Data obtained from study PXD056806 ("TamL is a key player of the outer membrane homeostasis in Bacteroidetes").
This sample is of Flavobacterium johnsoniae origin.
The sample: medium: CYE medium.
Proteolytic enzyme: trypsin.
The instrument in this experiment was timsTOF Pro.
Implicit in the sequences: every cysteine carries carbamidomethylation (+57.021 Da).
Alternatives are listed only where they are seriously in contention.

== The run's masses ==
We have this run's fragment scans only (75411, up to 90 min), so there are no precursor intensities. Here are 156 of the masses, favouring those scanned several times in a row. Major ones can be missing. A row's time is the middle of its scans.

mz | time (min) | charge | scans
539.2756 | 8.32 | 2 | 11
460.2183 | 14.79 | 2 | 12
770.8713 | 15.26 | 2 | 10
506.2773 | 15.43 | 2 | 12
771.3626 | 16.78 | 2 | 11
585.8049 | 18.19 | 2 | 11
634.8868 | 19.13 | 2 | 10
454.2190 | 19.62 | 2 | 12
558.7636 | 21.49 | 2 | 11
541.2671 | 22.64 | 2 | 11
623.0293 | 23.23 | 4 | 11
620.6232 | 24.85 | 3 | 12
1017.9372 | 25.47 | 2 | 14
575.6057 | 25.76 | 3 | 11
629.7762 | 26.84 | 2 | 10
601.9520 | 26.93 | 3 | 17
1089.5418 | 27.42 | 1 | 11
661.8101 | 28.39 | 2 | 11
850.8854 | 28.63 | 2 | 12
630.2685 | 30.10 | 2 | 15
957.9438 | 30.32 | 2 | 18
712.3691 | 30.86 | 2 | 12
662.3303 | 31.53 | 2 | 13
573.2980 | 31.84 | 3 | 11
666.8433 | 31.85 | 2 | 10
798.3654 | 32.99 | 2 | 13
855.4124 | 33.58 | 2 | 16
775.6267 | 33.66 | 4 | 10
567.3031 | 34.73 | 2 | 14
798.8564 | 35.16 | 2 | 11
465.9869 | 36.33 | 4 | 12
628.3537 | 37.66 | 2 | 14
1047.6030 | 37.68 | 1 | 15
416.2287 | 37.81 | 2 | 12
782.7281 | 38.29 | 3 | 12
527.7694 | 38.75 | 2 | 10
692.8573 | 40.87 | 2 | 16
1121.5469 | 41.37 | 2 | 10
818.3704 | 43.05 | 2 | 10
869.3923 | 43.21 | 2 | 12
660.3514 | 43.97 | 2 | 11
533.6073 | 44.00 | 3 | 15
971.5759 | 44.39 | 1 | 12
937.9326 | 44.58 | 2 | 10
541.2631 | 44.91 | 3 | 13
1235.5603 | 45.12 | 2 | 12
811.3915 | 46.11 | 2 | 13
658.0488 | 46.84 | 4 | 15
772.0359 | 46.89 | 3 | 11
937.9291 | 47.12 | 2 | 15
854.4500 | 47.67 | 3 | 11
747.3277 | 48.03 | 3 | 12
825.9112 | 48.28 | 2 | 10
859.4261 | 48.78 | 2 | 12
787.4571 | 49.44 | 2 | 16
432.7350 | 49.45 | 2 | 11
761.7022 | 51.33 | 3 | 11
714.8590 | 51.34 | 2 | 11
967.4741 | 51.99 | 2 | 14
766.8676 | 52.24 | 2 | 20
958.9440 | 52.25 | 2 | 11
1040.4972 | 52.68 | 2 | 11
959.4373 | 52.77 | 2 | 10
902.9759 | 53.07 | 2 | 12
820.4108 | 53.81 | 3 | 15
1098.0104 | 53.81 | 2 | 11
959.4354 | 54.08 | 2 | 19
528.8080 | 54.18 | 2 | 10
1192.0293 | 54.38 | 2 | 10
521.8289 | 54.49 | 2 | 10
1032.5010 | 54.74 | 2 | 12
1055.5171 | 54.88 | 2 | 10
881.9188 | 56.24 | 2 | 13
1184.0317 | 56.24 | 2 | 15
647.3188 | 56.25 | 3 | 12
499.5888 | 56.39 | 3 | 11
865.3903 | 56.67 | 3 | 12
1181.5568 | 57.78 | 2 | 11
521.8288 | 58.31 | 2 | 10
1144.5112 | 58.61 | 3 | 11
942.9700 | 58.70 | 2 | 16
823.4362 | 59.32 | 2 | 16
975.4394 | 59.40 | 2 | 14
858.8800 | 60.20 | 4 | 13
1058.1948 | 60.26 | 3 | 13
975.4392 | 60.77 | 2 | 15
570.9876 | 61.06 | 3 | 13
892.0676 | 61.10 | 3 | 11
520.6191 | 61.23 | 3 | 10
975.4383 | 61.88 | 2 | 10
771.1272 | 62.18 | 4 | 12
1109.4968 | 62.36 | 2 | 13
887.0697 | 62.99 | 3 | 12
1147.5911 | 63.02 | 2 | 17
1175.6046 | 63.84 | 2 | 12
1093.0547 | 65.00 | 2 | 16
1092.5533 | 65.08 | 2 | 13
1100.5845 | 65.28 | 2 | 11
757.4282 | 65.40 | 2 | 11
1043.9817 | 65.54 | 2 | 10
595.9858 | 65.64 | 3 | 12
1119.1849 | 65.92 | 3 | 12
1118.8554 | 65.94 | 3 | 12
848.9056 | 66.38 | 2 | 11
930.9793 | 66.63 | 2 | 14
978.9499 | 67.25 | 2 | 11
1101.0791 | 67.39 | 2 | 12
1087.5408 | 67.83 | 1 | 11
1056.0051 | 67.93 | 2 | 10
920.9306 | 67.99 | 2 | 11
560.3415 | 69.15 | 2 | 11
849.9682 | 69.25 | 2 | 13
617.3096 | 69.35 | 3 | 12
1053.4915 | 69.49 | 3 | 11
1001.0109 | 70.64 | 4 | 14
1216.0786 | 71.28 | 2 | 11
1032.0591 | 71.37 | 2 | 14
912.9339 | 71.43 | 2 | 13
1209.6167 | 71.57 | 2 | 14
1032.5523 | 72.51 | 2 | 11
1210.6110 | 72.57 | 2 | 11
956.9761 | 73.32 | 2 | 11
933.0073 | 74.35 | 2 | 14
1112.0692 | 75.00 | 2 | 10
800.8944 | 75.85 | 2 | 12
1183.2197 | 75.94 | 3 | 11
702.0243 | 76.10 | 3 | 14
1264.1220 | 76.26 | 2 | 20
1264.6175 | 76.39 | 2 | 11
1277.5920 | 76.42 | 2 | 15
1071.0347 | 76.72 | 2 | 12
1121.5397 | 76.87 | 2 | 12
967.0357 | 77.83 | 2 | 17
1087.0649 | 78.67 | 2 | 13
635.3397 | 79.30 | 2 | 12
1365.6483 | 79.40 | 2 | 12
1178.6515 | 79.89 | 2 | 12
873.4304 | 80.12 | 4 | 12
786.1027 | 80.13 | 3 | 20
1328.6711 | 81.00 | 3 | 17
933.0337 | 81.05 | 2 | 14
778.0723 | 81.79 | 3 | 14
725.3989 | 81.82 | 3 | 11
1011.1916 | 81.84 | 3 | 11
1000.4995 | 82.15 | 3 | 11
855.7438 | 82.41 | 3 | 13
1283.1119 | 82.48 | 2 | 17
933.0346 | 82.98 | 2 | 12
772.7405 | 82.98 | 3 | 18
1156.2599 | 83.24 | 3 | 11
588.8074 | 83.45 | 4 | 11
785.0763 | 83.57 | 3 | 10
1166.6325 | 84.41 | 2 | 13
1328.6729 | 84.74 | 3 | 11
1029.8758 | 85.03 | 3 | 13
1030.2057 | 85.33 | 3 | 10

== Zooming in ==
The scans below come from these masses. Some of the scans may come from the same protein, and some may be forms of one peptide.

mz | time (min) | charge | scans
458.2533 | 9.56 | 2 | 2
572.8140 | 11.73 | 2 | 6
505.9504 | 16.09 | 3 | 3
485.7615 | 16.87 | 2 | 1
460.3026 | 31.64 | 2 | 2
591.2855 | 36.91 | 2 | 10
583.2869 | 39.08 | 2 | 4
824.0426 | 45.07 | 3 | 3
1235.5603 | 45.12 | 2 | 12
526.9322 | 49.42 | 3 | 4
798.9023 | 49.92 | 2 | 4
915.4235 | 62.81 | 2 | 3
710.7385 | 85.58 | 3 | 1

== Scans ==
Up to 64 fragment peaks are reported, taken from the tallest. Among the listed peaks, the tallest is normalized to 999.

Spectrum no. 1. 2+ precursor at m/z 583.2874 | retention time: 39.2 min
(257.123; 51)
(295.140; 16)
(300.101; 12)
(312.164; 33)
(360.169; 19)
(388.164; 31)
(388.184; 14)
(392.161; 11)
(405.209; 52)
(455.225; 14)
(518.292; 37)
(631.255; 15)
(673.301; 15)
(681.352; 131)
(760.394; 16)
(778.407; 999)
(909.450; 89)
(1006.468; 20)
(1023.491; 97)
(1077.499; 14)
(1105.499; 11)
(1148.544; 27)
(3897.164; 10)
Possible peptides: {"AANMPYITER": 0.99}
Ion assignments: 405.209 = y3 | 518.292 = y4 | 681.352 = y5 | 778.407 = y6 | 909.450 = y7 | 455.225 = y7++ | 1023.491 = y8 | 257.123 = b3 | 388.164 = b4 | 388.184 = y3-NH3 | 760.394 = y6-H2O | 1006.468 = y8-NH3 | 1077.499 = y9-NH3 | 631.255 = b6-NH3 | 360.169 = a4 | 392.161 = int(MPY)

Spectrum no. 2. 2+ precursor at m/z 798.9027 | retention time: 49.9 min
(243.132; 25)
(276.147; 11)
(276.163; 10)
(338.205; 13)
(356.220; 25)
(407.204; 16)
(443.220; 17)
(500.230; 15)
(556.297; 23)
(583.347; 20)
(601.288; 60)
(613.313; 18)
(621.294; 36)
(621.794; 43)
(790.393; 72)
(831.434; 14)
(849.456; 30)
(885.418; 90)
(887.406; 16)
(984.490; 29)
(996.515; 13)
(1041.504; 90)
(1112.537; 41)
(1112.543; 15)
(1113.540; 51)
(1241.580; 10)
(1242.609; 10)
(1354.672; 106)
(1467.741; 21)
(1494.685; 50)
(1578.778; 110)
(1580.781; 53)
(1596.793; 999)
Possible peptides: {"ELLEAGVHFGHMTR": 0.99}
Ion assignments: 276.163 = y2 | 407.204 = y3 | 601.288 = y5 | 885.418 = y7 | 984.490 = y8 | 1041.504 = y9 | 1112.543 = y10 | 1241.580 = y11 | 621.294 = y11++ | 1354.672 = y12 | 1467.741 = y13 | 243.132 = b2 | 356.220 = b3 | 556.297 = b5 | 613.313 = b6 | 849.456 = b8 | 996.515 = b9 | 338.205 = b3-H2O | 831.434 = b8-H2O | 790.393 = prec-NH3++ | 1596.793 = prec | 621.794 = y11++ 13C

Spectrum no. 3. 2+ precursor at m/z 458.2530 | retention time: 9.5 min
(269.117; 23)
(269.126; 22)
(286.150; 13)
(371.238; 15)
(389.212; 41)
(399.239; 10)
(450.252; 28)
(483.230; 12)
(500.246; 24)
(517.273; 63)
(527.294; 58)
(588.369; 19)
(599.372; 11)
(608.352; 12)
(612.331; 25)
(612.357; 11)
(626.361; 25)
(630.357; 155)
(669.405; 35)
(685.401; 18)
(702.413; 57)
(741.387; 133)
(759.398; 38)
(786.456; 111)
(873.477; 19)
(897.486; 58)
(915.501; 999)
Possible peptides: {"ERLQVDR": 0.99}
Ion assignments: 389.212 = y3 | 517.273 = y4 | 630.357 = y5 | 786.456 = y6 | 286.150 = b2 | 399.239 = b3 | 527.294 = b4 | 626.361 = b5 | 741.387 = b6 | 500.246 = y4-NH3 | 269.126 = b2-NH3 | 608.352 = b5-H2O | 371.238 = a3 | 915.501 = prec

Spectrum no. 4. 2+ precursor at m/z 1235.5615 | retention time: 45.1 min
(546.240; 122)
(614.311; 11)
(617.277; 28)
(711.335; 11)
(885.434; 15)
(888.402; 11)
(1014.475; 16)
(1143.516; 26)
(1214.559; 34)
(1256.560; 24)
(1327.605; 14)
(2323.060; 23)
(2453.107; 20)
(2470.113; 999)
Possible peptides: {"GAEKEVEAAEEAPAAEAEAAPATEE": 0.90}
Ion assignments: 546.240 = y5 | 617.277 = y6 | 888.402 = y9 | 1256.560 = y13 | 1327.605 = y14 | 614.311 = b6 | 885.434 = b9 | 1014.475 = b10 | 1143.516 = b11 | 1214.559 = b12 | 2323.060 = b24 | 2470.113 = prec

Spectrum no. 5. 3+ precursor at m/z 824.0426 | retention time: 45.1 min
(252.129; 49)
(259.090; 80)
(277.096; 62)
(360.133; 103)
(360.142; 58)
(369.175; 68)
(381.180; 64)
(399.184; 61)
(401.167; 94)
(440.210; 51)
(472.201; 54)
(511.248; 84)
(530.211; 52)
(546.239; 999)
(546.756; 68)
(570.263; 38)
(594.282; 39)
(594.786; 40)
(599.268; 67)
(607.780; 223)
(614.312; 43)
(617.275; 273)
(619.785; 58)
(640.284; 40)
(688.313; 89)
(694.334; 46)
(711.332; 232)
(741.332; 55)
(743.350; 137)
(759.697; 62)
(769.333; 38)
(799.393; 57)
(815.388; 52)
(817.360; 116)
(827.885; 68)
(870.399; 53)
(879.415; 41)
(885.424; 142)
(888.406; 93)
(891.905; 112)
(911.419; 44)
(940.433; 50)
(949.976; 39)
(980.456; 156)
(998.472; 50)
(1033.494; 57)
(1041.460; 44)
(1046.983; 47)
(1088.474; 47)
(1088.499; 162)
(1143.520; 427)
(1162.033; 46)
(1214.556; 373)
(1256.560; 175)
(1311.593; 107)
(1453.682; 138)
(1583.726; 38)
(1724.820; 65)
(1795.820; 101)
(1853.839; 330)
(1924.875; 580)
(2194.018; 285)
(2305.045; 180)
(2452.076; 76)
The same neutral mass as scan 4, in a different charge state and at about the same time. Recurring here: scan 4's b6, b9, b11, b12, y5, y6, y9 and y13.
Possible peptides: {"GAEKEVEAAEEAPAAEAEAAPATEE": 0.99}
Ion assignments: 546.239 = y5 | 617.275 = y6 | 688.313 = y7 | 817.360 = y8 | 888.406 = y9 | 1088.474 = y11 | 1256.560 = y13 | 614.312 = b6 | 743.350 = b7 | 885.424 = b9 | 1143.520 = b11 | 1214.556 = b12 | 607.780 = b12++ | 1311.593 = b13 | 1453.682 = b15 | 891.905 = b18++ | 1853.839 = b19 | 1924.875 = b20 | 1046.983 = b22++ | 2194.018 = b23 | 1162.033 = b24++ | 259.090 = y2-H2O | 360.142 = y3-H2O | 599.268 = y6-H2O | 369.175 = b4-NH3 | 399.184 = b8-NH3++ | 1088.499 = b23-H2O++ | 2305.045 = b24-H2O | 401.167 = int(EAAE) | 440.210 = int(PAAEA)

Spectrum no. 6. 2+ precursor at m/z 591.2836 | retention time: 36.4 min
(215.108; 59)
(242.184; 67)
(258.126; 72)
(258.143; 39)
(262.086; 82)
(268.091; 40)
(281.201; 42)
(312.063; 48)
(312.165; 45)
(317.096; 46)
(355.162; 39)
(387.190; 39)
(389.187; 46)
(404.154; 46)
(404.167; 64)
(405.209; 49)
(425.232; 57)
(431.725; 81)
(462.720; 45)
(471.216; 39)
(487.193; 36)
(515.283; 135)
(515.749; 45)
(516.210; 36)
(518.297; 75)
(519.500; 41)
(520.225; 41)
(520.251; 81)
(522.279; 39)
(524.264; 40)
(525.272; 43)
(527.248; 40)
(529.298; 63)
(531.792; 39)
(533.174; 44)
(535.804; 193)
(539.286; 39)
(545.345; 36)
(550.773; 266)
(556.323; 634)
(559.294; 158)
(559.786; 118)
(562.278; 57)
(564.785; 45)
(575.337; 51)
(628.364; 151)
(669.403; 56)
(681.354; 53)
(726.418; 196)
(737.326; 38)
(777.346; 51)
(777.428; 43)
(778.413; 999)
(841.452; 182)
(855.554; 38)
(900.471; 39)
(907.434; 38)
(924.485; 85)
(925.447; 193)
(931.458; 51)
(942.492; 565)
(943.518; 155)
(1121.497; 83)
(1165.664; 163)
Against scan 1, the neutral mass is about 15.99 Da heavier. Recurring here: scan 1's y3, y4, y5 and y6. Moved by the same mass: scan 1's b4 to 404.154, y7 to 925.447.
Possible peptides: {"AANM(ox)PYITER": 0.99}
Ion assignments: 405.209 = y3 | 518.297 = y4 | 681.354 = y5 | 778.413 = y6 | 925.447 = y7 | 520.251 = y8++ | 404.154 = b4 | 777.346 = b7 | 907.434 = y7-H2O

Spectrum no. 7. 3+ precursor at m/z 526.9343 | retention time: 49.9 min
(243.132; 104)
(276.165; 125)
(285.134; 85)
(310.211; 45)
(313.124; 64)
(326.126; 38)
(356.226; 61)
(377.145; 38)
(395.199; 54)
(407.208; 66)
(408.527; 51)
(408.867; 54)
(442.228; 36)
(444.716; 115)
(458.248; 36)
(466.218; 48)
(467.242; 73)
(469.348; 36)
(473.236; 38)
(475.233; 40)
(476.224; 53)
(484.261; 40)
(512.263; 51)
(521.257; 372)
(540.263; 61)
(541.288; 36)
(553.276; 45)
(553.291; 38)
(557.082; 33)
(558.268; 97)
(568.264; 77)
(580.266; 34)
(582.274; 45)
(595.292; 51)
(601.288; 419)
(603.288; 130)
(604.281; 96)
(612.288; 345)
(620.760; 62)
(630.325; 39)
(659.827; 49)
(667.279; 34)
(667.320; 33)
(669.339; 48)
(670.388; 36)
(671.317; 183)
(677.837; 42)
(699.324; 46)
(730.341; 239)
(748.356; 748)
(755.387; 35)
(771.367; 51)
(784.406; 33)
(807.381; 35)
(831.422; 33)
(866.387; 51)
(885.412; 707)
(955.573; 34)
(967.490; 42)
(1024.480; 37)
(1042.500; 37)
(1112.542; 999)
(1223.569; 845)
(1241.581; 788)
Against scan 2, the neutral mass is about 18.01 Da lighter. Shared peaks include that scan's b2, y2, y3, y5, y7 and y10. Moved by the same mass, divided by the ion's charge: scan 2's y11 to 1223.569, y11++ to 612.288.
Possible peptides: {"ELLE(-h2o)AGVHFGHMTR": 0.85, "none of these": 0.15}
Ion assignments: 276.165 = y2 | 407.208 = y3 | 601.288 = y5 | 748.356 = y6 | 885.412 = y7 | 521.257 = y9++ | 1112.542 = y10 | 1223.569 = y11 | 612.288 = y11++ | 408.527 = y11+++ | 243.132 = b2 | 467.242 = b4 | 831.422 = b8 | 730.341 = y6-H2O | 1024.480 = y9-NH3 | 603.288 = y11-H2O++ | 659.827 = y12-H2O++ | 285.134 = int(HF) | 326.126 = int(GHM)

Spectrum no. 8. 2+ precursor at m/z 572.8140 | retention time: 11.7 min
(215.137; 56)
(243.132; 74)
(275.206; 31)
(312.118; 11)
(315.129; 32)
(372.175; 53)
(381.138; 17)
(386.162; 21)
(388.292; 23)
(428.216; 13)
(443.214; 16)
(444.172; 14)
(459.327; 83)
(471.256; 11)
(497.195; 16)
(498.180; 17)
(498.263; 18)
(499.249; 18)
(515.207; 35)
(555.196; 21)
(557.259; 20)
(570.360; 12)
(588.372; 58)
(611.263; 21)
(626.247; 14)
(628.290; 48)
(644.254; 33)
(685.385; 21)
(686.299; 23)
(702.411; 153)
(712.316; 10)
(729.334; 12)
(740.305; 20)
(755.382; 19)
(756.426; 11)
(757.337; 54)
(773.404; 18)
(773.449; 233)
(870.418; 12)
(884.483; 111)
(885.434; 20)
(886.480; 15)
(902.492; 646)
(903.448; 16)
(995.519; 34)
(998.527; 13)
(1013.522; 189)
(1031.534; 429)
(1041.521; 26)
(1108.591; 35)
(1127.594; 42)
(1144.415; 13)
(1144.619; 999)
Possible peptides: {"IEEANEALKK": 0.99}
Ion assignments: 275.206 = y2 | 388.292 = y3 | 459.327 = y4 | 588.372 = y5 | 702.411 = y6 | 773.449 = y7 | 902.492 = y8 | 1031.534 = y9 | 243.132 = b2 | 372.175 = b3 | 443.214 = b4 | 557.259 = b5 | 686.299 = b6 | 757.337 = b7 | 870.418 = b8 | 998.527 = b9 | 570.360 = y5-H2O | 685.385 = y6-NH3 | 756.426 = y7-NH3 | 884.483 = y8-H2O | 1013.522 = y9-H2O | 740.305 = b7-NH3 | 215.137 = a2 | 1144.619 = prec | 315.129 = int(EAN) | 428.216 = int(NEAL) | 444.172 = int(EEAN)

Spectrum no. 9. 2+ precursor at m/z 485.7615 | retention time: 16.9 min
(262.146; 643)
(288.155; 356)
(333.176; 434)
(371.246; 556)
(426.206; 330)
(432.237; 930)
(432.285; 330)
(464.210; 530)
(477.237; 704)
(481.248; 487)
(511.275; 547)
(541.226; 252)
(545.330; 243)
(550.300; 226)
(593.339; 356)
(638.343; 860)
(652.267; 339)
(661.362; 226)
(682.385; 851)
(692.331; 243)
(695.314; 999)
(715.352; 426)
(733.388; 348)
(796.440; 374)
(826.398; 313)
Possible peptides: {"(pyro)-QAKDIVADK": 0.90}
Ion assignments: 333.176 = y3 | 432.237 = y4 | 545.330 = y5 | 426.206 = b4 | 638.343 = b6

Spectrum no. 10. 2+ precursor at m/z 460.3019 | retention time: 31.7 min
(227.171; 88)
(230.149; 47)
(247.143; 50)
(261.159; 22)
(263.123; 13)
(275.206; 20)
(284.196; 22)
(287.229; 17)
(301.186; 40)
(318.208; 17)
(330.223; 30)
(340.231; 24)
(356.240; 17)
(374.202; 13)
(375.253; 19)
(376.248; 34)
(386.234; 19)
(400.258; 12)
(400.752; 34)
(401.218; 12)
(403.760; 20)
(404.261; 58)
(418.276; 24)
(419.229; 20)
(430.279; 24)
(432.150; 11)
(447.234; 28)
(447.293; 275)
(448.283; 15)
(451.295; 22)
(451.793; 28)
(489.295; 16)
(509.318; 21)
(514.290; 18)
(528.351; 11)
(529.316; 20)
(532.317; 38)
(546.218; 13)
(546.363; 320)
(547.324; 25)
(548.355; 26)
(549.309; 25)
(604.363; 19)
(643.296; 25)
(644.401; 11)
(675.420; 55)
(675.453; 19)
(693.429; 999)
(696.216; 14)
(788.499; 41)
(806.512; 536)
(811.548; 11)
Possible peptides: {"ILFVATKK": 0.99}
Ion assignments: 275.206 = y2 | 447.293 = y4 | 546.363 = y5 | 693.429 = y6 | 806.512 = y7 | 403.760 = y7++ | 528.351 = y5-H2O | 675.420 = y6-H2O | 788.499 = y7-H2O | 451.295 = prec-H2O++ | 451.793 = prec-NH3++ | 230.149 = int(TK) | 247.143 = int(FV) | 261.159 = int(LF) | 301.186 = int(ATK) | 400.258 = int(VATK) | 419.229 = int(FVAT)

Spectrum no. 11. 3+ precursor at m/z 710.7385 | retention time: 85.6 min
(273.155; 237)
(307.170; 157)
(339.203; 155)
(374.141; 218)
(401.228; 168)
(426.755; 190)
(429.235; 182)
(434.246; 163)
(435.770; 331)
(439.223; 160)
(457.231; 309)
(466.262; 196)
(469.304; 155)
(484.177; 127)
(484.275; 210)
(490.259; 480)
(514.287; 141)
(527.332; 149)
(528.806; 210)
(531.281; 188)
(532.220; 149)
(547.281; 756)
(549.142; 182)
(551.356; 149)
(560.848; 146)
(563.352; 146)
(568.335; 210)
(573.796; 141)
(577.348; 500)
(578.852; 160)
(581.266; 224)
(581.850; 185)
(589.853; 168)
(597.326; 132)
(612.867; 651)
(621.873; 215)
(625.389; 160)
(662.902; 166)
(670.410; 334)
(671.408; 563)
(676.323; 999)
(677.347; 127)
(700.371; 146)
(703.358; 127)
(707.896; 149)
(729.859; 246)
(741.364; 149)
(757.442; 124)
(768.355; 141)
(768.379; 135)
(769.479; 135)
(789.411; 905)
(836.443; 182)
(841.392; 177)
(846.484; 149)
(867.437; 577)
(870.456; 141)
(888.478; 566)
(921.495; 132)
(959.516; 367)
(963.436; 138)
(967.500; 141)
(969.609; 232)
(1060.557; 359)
Possible peptides: {"SIDKILSLVTTAVIEGLSDR": 0.99}
Ion assignments: 490.259 = y4 | 547.281 = y5 | 676.323 = y6 | 789.411 = y7 | 888.478 = y8 | 959.516 = y9 | 1060.557 = y10 | 670.410 = b6 | 757.442 = b7 | 435.770 = b8++ | 969.609 = b9 | 621.873 = b12++ | 671.408 = b13++ | 870.456 = y8-H2O | 426.755 = b8-H2O++ | 577.348 = b11-H2O++ | 612.867 = b12-H2O++ | 662.902 = b13-NH3++

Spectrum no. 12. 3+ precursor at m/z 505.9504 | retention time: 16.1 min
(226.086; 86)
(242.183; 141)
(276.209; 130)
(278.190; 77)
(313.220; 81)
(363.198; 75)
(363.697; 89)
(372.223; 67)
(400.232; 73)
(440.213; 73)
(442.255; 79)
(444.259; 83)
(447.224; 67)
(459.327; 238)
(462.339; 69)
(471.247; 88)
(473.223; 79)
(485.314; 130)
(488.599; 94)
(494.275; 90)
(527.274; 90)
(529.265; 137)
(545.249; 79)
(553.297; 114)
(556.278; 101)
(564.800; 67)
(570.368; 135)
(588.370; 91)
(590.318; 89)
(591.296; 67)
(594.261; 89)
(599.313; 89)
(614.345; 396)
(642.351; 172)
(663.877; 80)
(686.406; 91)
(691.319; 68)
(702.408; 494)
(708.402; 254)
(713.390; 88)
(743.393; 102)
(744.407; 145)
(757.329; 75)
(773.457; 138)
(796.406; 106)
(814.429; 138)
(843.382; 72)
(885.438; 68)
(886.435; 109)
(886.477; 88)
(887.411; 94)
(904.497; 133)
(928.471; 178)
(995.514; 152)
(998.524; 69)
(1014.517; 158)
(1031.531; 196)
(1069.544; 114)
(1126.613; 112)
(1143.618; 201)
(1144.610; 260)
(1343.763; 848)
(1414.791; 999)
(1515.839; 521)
Against scan 8, this peptide measures about 371.22 Da heavier. The peaks in common include scan 8's y4, y5, y6, y7 and y9. Moved by the same mass: scan 8's b2 to 614.345 (b6 here), b3 to 743.393 (b7 here), b4 to 814.429 (b8 here), b5 to 928.471 (b9 here).
Possible peptides: {"TAAKIEEANEALKK": 0.99}
Ion assignments: 459.327 = y4 | 588.370 = y5 | 702.408 = y6 | 773.457 = y7 | 1031.531 = y9 | 1144.610 = y10 | 1343.763 = y12 | 1414.791 = y13 | 372.223 = b4 | 485.314 = b5 | 614.345 = b6 | 743.393 = b7 | 814.429 = b8 | 928.471 = b9 | 529.265 = b10++ | 570.368 = y5-H2O | 1014.517 = y9-NH3 | 1126.613 = y10-H2O | 663.877 = y12-NH3++ | 363.198 = b7-H2O++ | 796.406 = b8-H2O | 1515.839 = prec

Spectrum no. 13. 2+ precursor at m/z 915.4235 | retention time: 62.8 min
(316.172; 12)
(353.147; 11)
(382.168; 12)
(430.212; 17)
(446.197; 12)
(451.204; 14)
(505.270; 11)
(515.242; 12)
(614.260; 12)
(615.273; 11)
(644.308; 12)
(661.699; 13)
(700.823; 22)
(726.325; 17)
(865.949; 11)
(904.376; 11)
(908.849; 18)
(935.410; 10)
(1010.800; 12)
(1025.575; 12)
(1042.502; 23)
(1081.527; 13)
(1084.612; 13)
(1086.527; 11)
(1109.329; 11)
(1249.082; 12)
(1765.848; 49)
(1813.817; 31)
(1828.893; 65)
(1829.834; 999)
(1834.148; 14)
Possible peptides: {"KWDPNM(ox)APYIYMER": 0.40, "KWDPNMAPYIYM(ox)ER": 0.20, "none of these": 0.40}
Ion assignments (first sequence): 1042.502 = y8 | 700.823 = y11++ | 430.212 = b3 | 1829.834 = prec

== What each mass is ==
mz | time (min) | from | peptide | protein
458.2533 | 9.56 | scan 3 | ERLQVDR | rpsB
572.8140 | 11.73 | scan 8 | IEEANEALKK | rpsB
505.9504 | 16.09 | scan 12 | TAAKIEEANEALKK | rpsB
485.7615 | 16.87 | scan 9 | (pyro)-QAKDIVADK | rpsB
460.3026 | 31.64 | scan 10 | ILFVATKK | rpsB
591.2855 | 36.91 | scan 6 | AANM(ox)PYITER | rpsB
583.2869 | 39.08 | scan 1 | AANMPYITER | rpsB
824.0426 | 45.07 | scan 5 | GAEKEVEAAEEAPAAEAEAAPATEE | rpsB
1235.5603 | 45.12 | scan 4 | GAEKEVEAAEEAPAAEAEAAPATEE | rpsB
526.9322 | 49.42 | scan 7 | ELLE(-h2o)AGVHFGHMTR | rpsB
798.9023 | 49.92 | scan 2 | ELLEAGVHFGHMTR | rpsB
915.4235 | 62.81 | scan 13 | KWDPNM(ox)APYIYMER (only a guess) | rpsB, if the peptide is right
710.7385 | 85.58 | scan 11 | SIDKILSLVTTAVIEGLSDR | rpsB

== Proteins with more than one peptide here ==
- Scans 1, 2, 3, 4, 5, 6, 7, 8, 9, 10, 11 and 12: 9 peptides of Small ribosomal subunit protein uS2 (rpsB, A5FJG9). These scans cover residues 9-22, 47-60, 68-84, 87-96, 134-140 and 210-254 of its 254 residues. Scan 13 may belong here too.